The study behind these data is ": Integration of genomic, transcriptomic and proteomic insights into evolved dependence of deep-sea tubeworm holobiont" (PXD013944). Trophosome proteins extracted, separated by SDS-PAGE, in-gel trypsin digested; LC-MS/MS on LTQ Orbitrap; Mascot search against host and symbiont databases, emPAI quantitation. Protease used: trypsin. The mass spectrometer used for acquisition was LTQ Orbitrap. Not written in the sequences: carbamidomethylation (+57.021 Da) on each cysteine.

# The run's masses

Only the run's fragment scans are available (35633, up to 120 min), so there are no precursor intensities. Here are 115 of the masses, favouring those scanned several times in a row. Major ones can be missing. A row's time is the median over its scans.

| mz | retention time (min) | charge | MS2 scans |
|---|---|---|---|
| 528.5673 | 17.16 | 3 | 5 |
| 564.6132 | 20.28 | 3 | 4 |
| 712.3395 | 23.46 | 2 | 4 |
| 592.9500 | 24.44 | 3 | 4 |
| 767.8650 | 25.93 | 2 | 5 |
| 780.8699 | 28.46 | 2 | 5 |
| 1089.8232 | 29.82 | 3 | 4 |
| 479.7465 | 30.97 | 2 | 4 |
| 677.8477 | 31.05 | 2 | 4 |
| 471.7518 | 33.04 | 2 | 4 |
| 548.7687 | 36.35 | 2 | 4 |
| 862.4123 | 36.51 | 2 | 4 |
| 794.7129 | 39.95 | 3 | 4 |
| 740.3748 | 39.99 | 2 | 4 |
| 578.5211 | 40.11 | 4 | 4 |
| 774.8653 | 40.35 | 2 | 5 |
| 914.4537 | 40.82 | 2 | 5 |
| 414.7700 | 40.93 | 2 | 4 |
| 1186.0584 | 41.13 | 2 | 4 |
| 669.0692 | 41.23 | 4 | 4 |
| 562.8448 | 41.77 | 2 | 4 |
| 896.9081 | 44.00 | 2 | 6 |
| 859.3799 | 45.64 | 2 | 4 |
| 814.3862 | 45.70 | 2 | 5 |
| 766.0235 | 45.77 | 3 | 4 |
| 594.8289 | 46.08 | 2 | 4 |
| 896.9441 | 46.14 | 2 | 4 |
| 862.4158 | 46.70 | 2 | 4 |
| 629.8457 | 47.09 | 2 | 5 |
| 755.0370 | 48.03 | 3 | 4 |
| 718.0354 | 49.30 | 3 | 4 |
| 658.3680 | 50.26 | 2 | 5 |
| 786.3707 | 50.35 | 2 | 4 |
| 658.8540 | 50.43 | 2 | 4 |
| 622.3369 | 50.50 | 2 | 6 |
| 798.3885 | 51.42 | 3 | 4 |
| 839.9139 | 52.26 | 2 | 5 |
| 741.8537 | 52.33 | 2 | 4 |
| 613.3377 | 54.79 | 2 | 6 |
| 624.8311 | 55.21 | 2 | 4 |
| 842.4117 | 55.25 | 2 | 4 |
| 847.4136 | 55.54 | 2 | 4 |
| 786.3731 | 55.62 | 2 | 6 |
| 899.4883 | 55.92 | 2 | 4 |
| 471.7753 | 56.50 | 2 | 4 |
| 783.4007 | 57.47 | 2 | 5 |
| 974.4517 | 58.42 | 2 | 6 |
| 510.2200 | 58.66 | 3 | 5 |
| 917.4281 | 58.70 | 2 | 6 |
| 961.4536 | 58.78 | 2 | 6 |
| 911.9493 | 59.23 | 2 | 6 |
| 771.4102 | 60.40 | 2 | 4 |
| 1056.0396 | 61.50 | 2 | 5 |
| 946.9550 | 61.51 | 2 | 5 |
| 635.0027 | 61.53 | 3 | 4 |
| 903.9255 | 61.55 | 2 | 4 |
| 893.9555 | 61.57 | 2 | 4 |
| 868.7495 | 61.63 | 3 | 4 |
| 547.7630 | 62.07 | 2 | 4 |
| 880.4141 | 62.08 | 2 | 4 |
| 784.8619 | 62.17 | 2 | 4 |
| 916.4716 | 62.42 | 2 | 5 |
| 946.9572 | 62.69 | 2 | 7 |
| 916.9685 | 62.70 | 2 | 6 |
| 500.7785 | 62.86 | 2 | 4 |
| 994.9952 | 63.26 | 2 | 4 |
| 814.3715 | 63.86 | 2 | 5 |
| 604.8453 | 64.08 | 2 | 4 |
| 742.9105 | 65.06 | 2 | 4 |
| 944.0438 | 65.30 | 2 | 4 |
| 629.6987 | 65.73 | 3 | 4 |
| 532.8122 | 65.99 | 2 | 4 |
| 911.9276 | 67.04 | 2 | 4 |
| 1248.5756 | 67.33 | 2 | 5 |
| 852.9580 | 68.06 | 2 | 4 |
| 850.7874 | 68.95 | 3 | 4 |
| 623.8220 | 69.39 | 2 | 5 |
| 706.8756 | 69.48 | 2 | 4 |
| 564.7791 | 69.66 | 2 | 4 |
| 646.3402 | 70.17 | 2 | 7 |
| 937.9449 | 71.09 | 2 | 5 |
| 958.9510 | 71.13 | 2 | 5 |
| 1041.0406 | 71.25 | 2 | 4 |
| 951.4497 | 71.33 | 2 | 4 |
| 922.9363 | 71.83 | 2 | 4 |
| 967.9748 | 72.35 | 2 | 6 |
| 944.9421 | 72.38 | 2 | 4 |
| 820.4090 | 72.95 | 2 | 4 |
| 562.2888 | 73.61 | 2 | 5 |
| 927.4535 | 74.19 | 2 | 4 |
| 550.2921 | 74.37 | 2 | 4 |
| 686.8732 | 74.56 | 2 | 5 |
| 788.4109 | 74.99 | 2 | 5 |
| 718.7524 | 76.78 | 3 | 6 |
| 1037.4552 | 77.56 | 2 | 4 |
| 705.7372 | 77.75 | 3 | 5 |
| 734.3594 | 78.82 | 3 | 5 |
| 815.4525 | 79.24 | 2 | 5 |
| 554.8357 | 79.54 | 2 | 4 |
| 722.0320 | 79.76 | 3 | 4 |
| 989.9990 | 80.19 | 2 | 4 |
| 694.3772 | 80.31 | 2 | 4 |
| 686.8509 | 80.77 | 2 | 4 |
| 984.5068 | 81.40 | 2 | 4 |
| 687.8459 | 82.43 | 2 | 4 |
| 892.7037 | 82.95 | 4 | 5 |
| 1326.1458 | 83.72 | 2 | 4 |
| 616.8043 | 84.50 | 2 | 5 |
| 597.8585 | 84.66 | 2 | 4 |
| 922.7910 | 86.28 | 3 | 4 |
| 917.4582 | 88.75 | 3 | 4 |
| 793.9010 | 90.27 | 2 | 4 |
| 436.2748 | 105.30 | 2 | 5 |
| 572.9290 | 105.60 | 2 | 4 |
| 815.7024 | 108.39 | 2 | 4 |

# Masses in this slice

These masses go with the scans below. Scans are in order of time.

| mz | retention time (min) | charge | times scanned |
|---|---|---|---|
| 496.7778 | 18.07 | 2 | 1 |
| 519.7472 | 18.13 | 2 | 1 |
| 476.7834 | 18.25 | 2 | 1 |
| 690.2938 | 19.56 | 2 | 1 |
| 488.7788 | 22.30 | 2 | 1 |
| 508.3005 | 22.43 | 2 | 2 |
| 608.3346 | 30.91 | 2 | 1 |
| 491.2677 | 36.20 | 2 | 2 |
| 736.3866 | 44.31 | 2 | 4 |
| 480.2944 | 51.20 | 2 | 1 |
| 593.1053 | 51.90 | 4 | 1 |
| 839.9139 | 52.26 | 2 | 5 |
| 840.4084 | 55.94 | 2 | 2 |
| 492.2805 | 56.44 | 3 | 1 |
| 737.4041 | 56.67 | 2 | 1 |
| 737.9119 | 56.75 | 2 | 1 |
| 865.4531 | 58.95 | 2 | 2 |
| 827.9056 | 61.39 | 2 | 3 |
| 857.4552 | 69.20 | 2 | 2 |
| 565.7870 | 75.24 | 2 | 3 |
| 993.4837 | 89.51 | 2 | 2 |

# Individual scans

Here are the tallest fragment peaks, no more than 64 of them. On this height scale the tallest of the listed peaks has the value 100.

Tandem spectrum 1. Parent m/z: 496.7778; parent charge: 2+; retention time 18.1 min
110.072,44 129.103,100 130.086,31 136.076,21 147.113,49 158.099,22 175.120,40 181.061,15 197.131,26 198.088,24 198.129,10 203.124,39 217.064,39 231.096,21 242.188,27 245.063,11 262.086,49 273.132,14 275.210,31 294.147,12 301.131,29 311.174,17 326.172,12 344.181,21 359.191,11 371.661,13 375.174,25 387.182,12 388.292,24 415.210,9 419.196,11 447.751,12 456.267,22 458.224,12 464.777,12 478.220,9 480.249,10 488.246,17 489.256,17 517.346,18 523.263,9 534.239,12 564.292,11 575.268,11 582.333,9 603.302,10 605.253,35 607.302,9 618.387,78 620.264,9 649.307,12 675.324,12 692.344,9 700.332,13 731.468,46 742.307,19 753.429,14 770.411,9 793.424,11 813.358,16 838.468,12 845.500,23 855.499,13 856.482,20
Hits:
1. M[Oxidation]NLTELKK | 99%
Interpreted peaks: 147.113 y(1)+, 275.210 y(2)+, 388.292 y(3)+, 618.387 y(5)+, 731.468 y(6)+, 845.500 y(7)+, 262.086 b(2)+, 375.174 b(3)+, 605.253 b(5)+, 129.103 y(1)-H2O+, 130.086 y(1)-NH3+, 198.088 b(2)-CH4SO+, 245.063 b(2)-NH3+, 311.174 b(3)-CH4SO+, 700.332 b(6)-H2O+, 415.210 b(7)-NH3++, 464.777 precursor-CH4SO++, 326.172 int(LTE-H2O), 344.181 int(LTE), 458.224 int(NLTE)

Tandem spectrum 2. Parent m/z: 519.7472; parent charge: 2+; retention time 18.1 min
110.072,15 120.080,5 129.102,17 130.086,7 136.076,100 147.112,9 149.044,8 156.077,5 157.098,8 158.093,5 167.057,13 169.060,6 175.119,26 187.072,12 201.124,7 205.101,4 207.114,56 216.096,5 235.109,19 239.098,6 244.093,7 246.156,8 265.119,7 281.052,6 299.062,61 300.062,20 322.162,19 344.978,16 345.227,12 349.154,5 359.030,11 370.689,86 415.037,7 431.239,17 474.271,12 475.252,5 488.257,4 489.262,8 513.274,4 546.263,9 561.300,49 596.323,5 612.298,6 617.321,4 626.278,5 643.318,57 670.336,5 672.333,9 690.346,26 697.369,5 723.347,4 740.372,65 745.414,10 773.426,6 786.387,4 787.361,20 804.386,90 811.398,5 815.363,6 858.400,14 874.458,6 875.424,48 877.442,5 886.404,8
Hits:
1. YANESEVAR | 99%
Interpreted peaks: 175.119 y(1)+, 246.156 y(2)+, 345.227 y(3)+, 474.271 y(4)+, 561.300 y(5)+, 690.346 y(6)+, 804.386 y(7)+, 875.424 y(8)+, 235.109 b(2)+, 349.154 b(3)+, 158.093 y(1)-NH3+, 672.333 y(6)-H2O+, 786.387 y(7)-H2O+, 787.361 y(7)-NH3+, 858.400 y(8)-NH3+, 207.114 a(2)+, 244.093 int(NE), 136.076 imm(Y)

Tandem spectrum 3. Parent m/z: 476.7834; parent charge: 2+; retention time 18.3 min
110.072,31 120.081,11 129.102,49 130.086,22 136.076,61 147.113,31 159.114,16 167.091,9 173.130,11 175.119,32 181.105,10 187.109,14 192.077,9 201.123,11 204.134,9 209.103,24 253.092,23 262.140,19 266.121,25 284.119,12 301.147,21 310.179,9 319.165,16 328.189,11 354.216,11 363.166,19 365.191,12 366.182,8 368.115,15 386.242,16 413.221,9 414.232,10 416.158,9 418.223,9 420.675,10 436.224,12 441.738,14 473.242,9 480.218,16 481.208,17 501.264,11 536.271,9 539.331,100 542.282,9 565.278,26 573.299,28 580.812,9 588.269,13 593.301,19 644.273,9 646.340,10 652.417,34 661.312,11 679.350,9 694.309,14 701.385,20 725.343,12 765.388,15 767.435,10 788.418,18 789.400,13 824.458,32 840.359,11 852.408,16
Hits:
1. KGDIPAPVR | 99%
Interpreted peaks: 175.119 y(1)+, 539.331 y(5)+, 652.417 y(6)+, 767.435 y(7)+, 824.458 y(8)+, 301.147 b(3)+, 414.232 b(4)+, 354.216 y(3)-NH3+, 284.119 b(3)-NH3+

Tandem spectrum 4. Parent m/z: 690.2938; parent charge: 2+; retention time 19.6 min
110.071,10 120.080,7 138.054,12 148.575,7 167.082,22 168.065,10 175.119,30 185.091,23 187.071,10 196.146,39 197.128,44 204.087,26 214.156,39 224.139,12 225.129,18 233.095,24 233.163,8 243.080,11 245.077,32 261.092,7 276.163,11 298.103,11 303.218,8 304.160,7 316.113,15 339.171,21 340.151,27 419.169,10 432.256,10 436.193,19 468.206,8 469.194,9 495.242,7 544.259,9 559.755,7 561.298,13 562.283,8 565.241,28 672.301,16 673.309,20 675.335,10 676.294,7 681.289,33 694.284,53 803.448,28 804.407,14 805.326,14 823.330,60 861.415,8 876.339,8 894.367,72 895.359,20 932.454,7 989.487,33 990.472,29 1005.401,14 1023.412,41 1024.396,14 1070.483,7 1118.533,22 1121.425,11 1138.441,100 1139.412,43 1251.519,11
Hits:
1. QLDEAEEECTR | 99%
Interpreted peaks: 175.119 y(1)+, 276.163 y(2)+, 436.193 y(3)+, 565.241 y(4)+, 694.284 y(5)+, 823.330 y(6)+, 894.367 y(7)+, 1023.412 y(8)+, 1138.441 y(9)+, 1251.519 y(10)+, 419.169 y(3)-NH3+, 805.326 y(6)-H2O+, 876.339 y(7)-H2O+, 1005.401 y(8)-H2O+, 1121.425 y(9)-NH3+, 224.139 b(2)-H2O+, 339.171 b(3)-H2O+, 340.151 b(3)-NH3+, 468.206 b(4)-H2O+, 469.194 b(4)-NH3+, 214.156 a(2)+, 681.289 precursor-H2O++, 245.077 int(DE), 298.103 int(DEA-H2O), 316.113 int(DEA)

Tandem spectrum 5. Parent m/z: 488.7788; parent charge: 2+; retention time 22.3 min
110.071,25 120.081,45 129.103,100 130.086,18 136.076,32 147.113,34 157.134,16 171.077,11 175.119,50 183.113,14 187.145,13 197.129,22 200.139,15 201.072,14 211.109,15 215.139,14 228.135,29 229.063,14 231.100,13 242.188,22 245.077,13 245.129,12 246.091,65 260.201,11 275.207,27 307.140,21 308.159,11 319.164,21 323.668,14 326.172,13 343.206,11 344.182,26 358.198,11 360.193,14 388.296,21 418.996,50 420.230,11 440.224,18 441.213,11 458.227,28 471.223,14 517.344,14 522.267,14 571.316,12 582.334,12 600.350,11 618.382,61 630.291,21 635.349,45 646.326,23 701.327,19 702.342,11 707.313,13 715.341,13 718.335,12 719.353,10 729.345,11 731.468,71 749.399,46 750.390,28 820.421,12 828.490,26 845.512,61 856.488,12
Compared with scan 1, this peptide measures about 16.00 Da lighter. Recurring here: that scan's y(1)+, y(2)+, y(3)+, y(5)+, y(6)+ and y(7)+. Shifted by that mass: scan 1's b(2)+ to 246.091.
Hits:
1. MNLTELKK | 99%
Interpreted peaks: 147.113 y(1)+, 275.207 y(2)+, 388.296 y(3)+, 517.344 y(4)+, 618.382 y(5)+, 731.468 y(6)+, 845.512 y(7)+, 246.091 b(2)+, 702.342 b(6)+, 129.103 y(1)-H2O+, 130.086 y(1)-NH3+, 828.490 y(7)-NH3+, 229.063 b(2)-NH3+, 326.172 int(LTE-H2O), 344.182 int(LTE), 458.227 int(NLTE)

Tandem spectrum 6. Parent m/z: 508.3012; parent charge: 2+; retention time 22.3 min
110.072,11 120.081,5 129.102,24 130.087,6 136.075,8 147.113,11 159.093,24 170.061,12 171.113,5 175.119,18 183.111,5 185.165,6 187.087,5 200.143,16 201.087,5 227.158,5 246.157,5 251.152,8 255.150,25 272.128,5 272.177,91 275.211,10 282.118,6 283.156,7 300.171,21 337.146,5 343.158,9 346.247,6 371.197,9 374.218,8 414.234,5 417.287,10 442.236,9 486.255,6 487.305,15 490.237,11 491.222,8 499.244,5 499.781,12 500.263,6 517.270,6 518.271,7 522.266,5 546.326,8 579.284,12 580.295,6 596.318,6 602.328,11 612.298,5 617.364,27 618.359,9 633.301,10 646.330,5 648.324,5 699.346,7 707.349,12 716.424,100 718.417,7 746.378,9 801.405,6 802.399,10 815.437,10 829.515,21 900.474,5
Hits:
1. WIVAEAAKK | 99%
Interpreted peaks: 147.113 y(1)+, 275.211 y(2)+, 346.247 y(3)+, 417.287 y(4)+, 546.326 y(5)+, 617.364 y(6)+, 716.424 y(7)+, 829.515 y(8)+, 300.171 b(2)+, 129.102 y(1)-H2O+, 130.087 y(1)-NH3+, 272.177 a(2)+, 499.781 precursor-NH3++, 171.113 int(VA), 201.087 int(AE), 371.197 int(VAEA), 159.093 imm(W)

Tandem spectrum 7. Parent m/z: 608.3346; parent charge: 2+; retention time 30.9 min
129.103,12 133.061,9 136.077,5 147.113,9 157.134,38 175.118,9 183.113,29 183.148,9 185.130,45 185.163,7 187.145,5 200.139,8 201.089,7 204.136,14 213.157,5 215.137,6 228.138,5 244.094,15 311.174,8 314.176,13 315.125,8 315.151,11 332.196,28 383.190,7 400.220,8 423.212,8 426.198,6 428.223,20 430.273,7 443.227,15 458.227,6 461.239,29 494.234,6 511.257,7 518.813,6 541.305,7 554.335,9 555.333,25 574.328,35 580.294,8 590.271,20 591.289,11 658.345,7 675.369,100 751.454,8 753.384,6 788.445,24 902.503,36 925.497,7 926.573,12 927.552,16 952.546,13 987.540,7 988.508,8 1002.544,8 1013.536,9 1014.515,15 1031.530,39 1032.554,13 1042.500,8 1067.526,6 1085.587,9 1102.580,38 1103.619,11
Hits:
1. IAENITLEQGK | 99%
Interpreted peaks: 147.113 y(1)+, 204.136 y(2)+, 332.196 y(3)+, 461.239 y(4)+, 574.328 y(5)+, 675.369 y(6)+, 788.445 y(7)+, 902.503 y(8)+, 1031.530 y(9)+, 1102.580 y(10)+, 185.130 b(2)+, 314.176 b(3)+, 428.223 b(4)+, 541.305 b(5)+, 129.103 y(1)-H2O+, 443.227 y(4)-H2O+, 658.345 y(6)-NH3+, 1013.536 y(9)-H2O+, 1014.515 y(9)-NH3+, 157.134 a(2)+, 400.220 a(4)+, 200.139 int(NI-CO), 201.089 int(AE), 228.138 int(NI), 244.094 int(EN), 458.227 int(ENIT)

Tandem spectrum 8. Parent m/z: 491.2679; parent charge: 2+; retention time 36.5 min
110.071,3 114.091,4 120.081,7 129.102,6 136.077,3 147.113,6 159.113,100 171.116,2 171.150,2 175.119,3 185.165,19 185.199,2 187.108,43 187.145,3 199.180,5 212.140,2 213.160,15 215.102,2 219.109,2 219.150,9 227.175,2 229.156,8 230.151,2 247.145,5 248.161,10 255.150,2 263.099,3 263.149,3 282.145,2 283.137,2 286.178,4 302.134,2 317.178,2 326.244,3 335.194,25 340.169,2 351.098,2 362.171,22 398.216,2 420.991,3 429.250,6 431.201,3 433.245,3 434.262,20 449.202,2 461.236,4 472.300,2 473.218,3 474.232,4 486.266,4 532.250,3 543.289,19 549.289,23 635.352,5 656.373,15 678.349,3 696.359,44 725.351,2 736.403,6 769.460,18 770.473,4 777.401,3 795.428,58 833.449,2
Hits:
1. SVVFDVSTK | 99%
Interpreted peaks: 147.113 y(1)+, 248.161 y(2)+, 335.194 y(3)+, 434.262 y(4)+, 549.289 y(5)+, 696.359 y(6)+, 795.428 y(7)+, 398.216 y(7)++, 187.108 b(2)+, 286.178 b(3)+, 433.245 b(4)+, 129.102 y(1)-H2O+, 230.151 y(2)-H2O+, 678.349 y(6)-H2O+, 340.169 y(6)-NH3++, 159.113 a(2)+, 215.102 int(DV), 219.150 int(VF-CO), 247.145 int(VF), 302.134 int(DVS), 362.171 int(VFD), 449.202 int(FDVS), 120.081 imm(F)

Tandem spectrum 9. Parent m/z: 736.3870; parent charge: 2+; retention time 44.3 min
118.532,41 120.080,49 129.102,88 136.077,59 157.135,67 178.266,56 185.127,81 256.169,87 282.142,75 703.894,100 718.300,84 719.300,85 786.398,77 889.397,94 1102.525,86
Hits:
1. LAAINVENVEENR as its M+1 isotope | 85%
Interpreted peaks: 889.397 y(7)+, 1102.525 y(9)+, 185.127 b(2)+, 256.169 b(3)+, 157.135 a(2)+

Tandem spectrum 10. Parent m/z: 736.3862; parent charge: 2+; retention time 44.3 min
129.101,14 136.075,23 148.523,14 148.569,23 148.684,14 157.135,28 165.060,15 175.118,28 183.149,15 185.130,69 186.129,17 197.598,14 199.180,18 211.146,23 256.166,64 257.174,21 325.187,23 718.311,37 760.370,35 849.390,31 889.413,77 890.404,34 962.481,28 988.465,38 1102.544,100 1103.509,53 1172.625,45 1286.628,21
Hits:
1. LAAINVENVEENR as its M+1 isotope | 98%
Interpreted peaks: 175.118 y(1)+, 760.370 y(6)+, 889.413 y(7)+, 988.465 y(8)+, 1286.628 y(11)+, 185.130 b(2)+, 256.166 b(3)+, 157.135 a(2)+

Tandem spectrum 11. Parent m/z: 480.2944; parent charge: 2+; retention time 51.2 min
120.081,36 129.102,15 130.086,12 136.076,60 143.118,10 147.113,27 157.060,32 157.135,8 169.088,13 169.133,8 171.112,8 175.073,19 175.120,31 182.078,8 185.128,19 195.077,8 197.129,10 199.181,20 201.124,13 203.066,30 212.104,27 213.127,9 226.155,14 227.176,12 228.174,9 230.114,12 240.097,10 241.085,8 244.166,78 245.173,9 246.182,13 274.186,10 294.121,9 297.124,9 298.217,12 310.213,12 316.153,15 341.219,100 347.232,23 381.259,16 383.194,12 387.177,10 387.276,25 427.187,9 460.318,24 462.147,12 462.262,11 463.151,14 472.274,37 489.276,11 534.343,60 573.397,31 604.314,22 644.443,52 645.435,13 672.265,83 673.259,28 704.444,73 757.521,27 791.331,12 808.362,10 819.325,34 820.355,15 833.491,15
Hits:
1. SDLALLTVK | 99%
Interpreted peaks: 147.113 y(1)+, 246.182 y(2)+, 347.232 y(3)+, 460.318 y(4)+, 573.397 y(5)+, 644.443 y(6)+, 757.521 y(7)+, 203.066 b(2)+, 316.153 b(3)+, 129.102 y(1)-H2O+, 130.086 y(1)-NH3+, 175.073 a(2)+

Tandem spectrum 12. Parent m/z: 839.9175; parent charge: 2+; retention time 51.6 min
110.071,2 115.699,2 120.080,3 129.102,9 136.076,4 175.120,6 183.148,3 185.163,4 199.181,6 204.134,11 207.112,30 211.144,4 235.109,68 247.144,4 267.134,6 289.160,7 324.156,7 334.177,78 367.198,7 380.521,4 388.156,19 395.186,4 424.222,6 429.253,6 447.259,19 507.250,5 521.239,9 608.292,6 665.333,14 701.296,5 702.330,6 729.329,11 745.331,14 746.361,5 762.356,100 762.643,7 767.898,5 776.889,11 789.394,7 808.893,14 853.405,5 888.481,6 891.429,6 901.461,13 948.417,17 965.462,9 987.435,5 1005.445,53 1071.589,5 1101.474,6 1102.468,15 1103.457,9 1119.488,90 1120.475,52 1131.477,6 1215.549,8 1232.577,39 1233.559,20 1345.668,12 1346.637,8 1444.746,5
Hits:
1. SFVLINGGEPGTTCAR | 99%
Interpreted peaks: 175.120 y(1)+, 608.292 y(5)+, 762.356 y(7)+, 948.417 y(9)+, 1005.445 y(10)+, 1119.488 y(11)+, 1232.577 y(12)+, 1345.668 y(13)+, 1444.746 y(14)+, 235.109 b(2)+, 334.177 b(3)+, 447.259 b(4)+, 745.331 y(7)-NH3+, 987.435 y(10)-H2O+, 1101.474 y(11)-H2O+, 1102.468 y(11)-NH3+, 1215.549 y(12)-NH3+, 429.253 b(4)-H2O+, 207.112 a(2)+, 247.144 int(FV), 120.080 imm(F)

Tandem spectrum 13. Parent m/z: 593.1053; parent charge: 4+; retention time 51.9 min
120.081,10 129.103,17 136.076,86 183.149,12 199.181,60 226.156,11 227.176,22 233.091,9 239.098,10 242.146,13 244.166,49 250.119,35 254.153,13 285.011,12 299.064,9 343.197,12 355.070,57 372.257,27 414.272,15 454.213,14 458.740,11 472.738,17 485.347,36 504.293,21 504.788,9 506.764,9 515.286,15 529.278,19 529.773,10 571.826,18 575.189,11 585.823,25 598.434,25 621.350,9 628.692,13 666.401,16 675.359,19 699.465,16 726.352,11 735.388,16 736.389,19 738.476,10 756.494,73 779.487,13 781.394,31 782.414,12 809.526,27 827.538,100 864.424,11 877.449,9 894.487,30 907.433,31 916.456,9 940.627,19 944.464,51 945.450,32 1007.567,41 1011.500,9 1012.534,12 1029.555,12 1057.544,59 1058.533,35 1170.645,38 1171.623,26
Hits: no peptide assigned

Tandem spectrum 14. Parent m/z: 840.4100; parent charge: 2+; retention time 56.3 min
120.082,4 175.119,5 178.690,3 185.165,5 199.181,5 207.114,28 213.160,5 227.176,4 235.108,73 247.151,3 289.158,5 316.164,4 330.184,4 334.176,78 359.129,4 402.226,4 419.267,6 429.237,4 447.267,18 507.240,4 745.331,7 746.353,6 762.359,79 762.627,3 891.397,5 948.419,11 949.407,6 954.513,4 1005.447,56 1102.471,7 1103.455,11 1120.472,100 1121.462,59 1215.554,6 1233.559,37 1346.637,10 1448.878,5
Against scan 12, the neutral mass is about 0.98 Da heavier. The peaks in common include that scan's b(2)+, b(3)+, b(4)+, y(1)+, y(7)+, y(9)+ and y(10)+. Moved by the same mass: scan 12's y(11)+ to 1120.472, y(12)+ to 1233.559, y(13)+ to 1346.637.
Hits:
1. SFVLIN[Deamidated]GGEPGTTCAR | 99%
Interpreted peaks: 175.119 y(1)+, 507.240 y(4)+, 762.359 y(7)+, 891.397 y(8)+, 948.419 y(9)+, 1005.447 y(10)+, 1120.472 y(11)+, 1233.559 y(12)+, 1346.637 y(13)+, 235.108 b(2)+, 334.176 b(3)+, 447.267 b(4)+, 745.331 y(7)-NH3+, 1102.471 y(11)-H2O+, 1103.455 y(11)-NH3+, 1215.554 y(12)-H2O+, 316.164 b(3)-H2O+, 207.114 a(2)+, 419.267 a(4)+, 185.165 int(VL-CO), 199.181 int(LI-CO), 213.160 int(VL), 227.176 int(LI), 120.082 imm(F)

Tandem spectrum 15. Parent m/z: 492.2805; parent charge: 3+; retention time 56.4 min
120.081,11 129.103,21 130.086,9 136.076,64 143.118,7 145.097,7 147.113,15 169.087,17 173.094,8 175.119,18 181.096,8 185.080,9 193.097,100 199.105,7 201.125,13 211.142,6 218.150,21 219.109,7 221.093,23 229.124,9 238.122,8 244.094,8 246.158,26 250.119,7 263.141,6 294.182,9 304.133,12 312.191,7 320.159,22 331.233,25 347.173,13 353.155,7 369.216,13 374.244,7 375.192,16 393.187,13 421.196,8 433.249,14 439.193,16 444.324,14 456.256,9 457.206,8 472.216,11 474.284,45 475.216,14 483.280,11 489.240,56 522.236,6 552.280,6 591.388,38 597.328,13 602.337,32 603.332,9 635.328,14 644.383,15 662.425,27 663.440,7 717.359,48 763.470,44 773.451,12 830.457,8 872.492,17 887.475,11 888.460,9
Hits:
1. KFPTIGLDINEAR as its M+1 isotope | 90%
Interpreted peaks: 175.119 y(1)+, 246.158 y(2)+, 375.192 y(3)+, 489.240 y(4)+, 602.337 y(5)+, 717.359 y(6)+, 830.457 y(7)+, 887.475 y(8)+, 474.284 b(4)+, 294.182 b(5)++, 644.383 b(6)+, 872.492 b(8)+, 472.216 y(4)-NH3+, 456.256 b(4)-H2O+, 229.124 b(4)-NH3++, 312.191 int(PTI), 369.216 int(PTIG), 597.328 int(PTIGLD), 120.081 imm(F)

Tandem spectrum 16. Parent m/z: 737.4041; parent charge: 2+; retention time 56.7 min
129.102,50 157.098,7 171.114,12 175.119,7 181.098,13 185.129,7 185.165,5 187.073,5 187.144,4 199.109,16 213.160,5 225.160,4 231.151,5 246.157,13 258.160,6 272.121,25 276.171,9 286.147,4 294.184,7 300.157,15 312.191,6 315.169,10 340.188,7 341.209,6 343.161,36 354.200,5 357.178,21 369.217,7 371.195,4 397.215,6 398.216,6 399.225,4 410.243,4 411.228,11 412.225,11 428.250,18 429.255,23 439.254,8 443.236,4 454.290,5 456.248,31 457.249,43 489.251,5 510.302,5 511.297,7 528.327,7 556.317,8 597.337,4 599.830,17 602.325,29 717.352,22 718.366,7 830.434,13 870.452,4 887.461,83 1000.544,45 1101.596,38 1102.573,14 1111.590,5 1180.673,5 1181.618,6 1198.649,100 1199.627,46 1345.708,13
Hits:
1. KFPTIGLDINEAR | 90%
Interpreted peaks: 175.119 y(1)+, 246.157 y(2)+, 489.251 y(4)+, 602.325 y(5)+, 717.352 y(6)+, 830.434 y(7)+, 887.461 y(8)+, 1000.544 y(9)+, 1101.596 y(10)+, 1198.649 y(11)+, 599.830 y(11)++, 1345.708 y(12)+, 276.171 b(2)+, 1181.618 y(11)-NH3+, 258.160 b(2)-H2O+, 457.249 b(4)-NH3+, 171.114 int(IG), 181.098 int(PT-H2O), 199.109 int(PT), 294.184 int(PTI-H2O), 312.191 int(PTI), 343.161 int(DIN), 357.178 int(INE), 399.225 int(IGLD), 456.248 int(LDIN)

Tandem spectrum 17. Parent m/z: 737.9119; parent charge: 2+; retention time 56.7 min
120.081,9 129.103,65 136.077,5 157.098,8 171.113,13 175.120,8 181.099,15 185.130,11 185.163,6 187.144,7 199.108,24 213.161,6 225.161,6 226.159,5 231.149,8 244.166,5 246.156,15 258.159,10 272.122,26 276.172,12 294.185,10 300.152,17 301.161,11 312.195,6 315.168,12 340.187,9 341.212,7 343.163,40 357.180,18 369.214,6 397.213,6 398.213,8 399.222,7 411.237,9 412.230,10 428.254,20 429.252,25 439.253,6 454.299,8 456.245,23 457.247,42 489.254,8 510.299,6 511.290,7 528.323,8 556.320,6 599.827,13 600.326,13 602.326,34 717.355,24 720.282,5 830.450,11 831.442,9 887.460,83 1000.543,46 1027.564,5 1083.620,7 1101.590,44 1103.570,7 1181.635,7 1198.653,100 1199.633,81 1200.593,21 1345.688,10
Hits:
1. KFPTIGLDINEAR as its M+1 isotope | 99%
Interpreted peaks: 175.120 y(1)+, 246.156 y(2)+, 602.326 y(5)+, 717.355 y(6)+, 830.450 y(7)+, 887.460 y(8)+, 1000.543 y(9)+, 1101.590 y(10)+, 1198.653 y(11)+, 599.827 y(11)++, 276.172 b(2)+, 1181.635 y(11)-NH3+, 258.159 b(2)-H2O+, 457.247 b(4)-NH3+, 171.113 int(IG), 181.099 int(PT-H2O), 199.108 int(PT), 312.195 int(PTI), 343.163 int(DIN), 357.180 int(INE), 369.214 int(PTIG), 399.222 int(IGLD), 456.245 int(LDIN), 120.081 imm(F), 600.326 y(11)++ iso1

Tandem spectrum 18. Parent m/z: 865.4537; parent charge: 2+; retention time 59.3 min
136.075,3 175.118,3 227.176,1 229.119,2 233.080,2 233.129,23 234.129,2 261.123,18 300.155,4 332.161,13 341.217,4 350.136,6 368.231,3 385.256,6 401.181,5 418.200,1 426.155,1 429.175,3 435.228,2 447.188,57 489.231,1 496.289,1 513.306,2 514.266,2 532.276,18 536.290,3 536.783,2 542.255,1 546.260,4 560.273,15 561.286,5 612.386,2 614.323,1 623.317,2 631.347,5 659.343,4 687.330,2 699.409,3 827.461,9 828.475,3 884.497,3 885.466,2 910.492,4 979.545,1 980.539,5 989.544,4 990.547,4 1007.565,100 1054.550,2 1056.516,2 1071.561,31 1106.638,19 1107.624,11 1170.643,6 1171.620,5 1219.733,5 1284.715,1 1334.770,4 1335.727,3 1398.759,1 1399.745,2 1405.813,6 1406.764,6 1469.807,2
Hits:
1. PYADIVPM[Oxidation]GASVQPLR | 99%
Interpreted peaks: 175.118 y(1)+, 385.256 y(3)+, 513.306 y(4)+, 612.386 y(5)+, 699.409 y(6)+, 827.461 y(8)+, 1071.561 y(10)+, 536.290 y(10)++, 1170.643 y(11)+, 1398.759 y(13)+, 1469.807 y(14)+, 261.123 b(2)+, 332.161 b(3)+, 447.188 b(4)+, 560.273 b(5)+, 659.343 b(6)+, 368.231 y(3)-NH3+, 496.289 y(4)-NH3+, 1007.565 y(10)-CH4SO+, 1054.550 y(10)-NH3+, 1106.638 y(11)-CH4SO+, 429.175 b(4)-H2O+, 542.255 b(5)-H2O+, 233.129 a(2)+, 532.276 a(5)+, 631.347 a(6)+, 229.119 int(DI), 300.155 int(ADI), 350.136 int(YAD), 136.075 imm(Y)

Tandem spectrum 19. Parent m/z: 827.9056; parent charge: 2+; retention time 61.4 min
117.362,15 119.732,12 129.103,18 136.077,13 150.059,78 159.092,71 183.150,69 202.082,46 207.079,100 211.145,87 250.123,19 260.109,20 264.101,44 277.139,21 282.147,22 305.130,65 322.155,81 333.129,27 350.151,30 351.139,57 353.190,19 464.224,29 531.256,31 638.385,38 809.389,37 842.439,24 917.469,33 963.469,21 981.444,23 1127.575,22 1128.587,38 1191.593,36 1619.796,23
Hits:
1. WYGM[Oxidation]KPTTPIISGGM | 99%
Interpreted peaks: 150.059 y(1)+, 207.079 y(2)+, 264.101 y(3)+, 351.139 y(4)+, 464.224 y(5)+, 350.151 b(2)+, 981.444 b(8)+, 1191.593 b(10)+, 333.129 y(4)-H2O+, 322.155 a(2)+, 183.150 int(PI-CO), 202.082 int(SGG), 211.145 int(PI), 136.077 imm(Y), 159.092 imm(W)

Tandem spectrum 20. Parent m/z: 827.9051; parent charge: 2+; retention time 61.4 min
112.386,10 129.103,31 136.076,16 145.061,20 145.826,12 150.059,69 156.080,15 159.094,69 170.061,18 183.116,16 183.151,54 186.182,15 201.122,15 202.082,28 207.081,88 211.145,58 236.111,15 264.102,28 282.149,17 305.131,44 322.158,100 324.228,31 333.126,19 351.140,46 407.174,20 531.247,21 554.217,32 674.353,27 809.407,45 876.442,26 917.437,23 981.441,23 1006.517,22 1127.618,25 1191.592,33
The same precursor as scan 19 and at about the same time. The peaks in common include that scan's b(8)+, b(10)+, y(1)+, y(2)+, y(3)+ and y(4)+.
Hits:
1. WYGM[Oxidation]KPTTPIISGGM | 99%
Interpreted peaks: 150.059 y(1)+, 207.081 y(2)+, 264.102 y(3)+, 351.140 y(4)+, 674.353 y(7)+, 876.442 y(9)+, 407.174 b(3)+, 554.217 b(4)+, 981.441 b(8)+, 1191.592 b(10)+, 333.126 y(4)-H2O+, 531.247 b(9)-NH3++, 322.158 a(2)+, 145.061 int(SG), 183.151 int(PI-CO), 201.122 int(IS), 202.082 int(SGG), 211.145 int(PI), 324.228 int(PII), 136.076 imm(Y), 159.094 imm(W)

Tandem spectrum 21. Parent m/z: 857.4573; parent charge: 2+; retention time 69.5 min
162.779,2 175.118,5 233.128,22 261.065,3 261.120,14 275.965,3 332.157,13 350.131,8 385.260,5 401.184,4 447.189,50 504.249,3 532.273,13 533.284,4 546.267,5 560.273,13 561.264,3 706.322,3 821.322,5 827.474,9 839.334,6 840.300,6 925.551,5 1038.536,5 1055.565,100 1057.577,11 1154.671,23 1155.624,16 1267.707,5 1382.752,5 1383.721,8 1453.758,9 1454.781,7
Relative to scan 18, the neutral mass is about 15.99 Da lighter. The peaks in common include that scan's b(2)+, b(3)+, b(4)+, b(5)+, y(1)+, y(3)+ and y(8)+. Moved by the same mass: that scan's y(10)+ to 1055.565, y(13)+ to 1382.752.
Hits:
1. PYADIVPMGASVQPLR | 99%
Interpreted peaks: 175.118 y(1)+, 385.260 y(3)+, 827.474 y(8)+, 1055.565 y(10)+, 1267.707 y(12)+, 1382.752 y(13)+, 1453.758 y(14)+, 261.120 b(2)+, 332.157 b(3)+, 447.189 b(4)+, 560.273 b(5)+, 1038.536 y(10)-NH3+, 233.128 a(2)+, 532.273 a(5)+, 350.131 int(YAD)

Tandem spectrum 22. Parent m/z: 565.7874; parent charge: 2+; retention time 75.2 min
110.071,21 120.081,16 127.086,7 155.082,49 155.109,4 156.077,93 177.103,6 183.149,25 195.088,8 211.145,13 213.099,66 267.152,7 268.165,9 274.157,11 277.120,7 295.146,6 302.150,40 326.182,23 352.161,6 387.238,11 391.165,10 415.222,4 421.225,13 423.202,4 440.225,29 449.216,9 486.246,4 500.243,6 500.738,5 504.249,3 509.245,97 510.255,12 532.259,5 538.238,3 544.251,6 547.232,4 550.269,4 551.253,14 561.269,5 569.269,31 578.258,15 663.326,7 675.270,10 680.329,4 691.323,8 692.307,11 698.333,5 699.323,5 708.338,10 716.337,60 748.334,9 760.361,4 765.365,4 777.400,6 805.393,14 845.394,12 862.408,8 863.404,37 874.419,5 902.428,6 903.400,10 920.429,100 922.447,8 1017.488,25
Hits:
1. LPGFFENLGH | 99%
Interpreted peaks: 156.077 y(1)+, 213.099 y(2)+, 326.182 y(3)+, 440.225 y(4)+, 569.269 y(5)+, 716.337 y(6)+, 863.404 y(7)+, 920.429 y(8)+, 1017.488 y(9)+, 509.245 y(9)++, 211.145 b(2)+, 268.165 b(3)+, 805.393 b(7)+, 195.088 y(2)-H2O+, 423.202 y(4)-NH3+, 551.253 y(5)-H2O+, 698.333 y(6)-H2O+, 845.394 y(7)-H2O+, 902.428 y(8)-H2O+, 903.400 y(8)-NH3+, 500.243 y(9)-H2O++, 500.738 y(9)-NH3++, 183.149 a(2)+, 127.086 int(PG-CO), 155.082 int(PG), 267.152 int(FF-CO), 277.120 int(FE), 295.146 int(FF), 302.150 int(PGF), 449.216 int(PGFF), 504.249 int(FENL), 578.258 int(PGFFE), 692.307 int(PGFFEN), 110.071 imm(H), 120.081 imm(F)

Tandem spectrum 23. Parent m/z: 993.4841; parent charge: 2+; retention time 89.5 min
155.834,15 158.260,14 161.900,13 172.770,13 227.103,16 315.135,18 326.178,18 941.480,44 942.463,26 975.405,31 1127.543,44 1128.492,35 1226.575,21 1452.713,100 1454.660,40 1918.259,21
Hits:
1. VTSGSTPEVADFVDELYR as its M+1 isotope | 60%
Interpreted peaks: 941.480 y(7)+, 1127.543 y(9)+, 1452.713 y(12)+, 227.103 int(PE)

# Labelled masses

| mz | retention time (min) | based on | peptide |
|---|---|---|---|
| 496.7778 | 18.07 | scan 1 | M[Oxidation]NLTELKK |
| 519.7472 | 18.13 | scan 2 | YANESEVAR |
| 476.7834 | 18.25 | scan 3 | KGDIPAPVR |
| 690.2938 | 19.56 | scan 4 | QLDEAEEECTR |
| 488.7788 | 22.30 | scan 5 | MNLTELKK |
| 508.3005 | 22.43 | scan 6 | WIVAEAAKK |
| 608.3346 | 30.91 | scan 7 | IAENITLEQGK |
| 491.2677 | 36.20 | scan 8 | SVVFDVSTK |
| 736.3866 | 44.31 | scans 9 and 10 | LAAINVENVEENR as its M+1 isotope |
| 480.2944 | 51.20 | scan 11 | SDLALLTVK |
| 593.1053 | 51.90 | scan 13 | not assigned |
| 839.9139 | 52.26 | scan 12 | SFVLINGGEPGTTCAR |
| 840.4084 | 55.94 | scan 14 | SFVLIN[Deamidated]GGEPGTTCAR |
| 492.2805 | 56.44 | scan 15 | KFPTIGLDINEAR as its M+1 isotope |
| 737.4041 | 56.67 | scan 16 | KFPTIGLDINEAR |
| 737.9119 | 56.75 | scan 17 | KFPTIGLDINEAR as its M+1 isotope |
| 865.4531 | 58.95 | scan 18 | PYADIVPM[Oxidation]GASVQPLR |
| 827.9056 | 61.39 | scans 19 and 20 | WYGM[Oxidation]KPTTPIISGGM |
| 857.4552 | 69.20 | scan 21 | PYADIVPMGASVQPLR |
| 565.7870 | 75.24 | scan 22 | LPGFFENLGH |
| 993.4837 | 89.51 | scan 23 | VTSGSTPEVADFVDELYR as its M+1 isotope (uncertain) |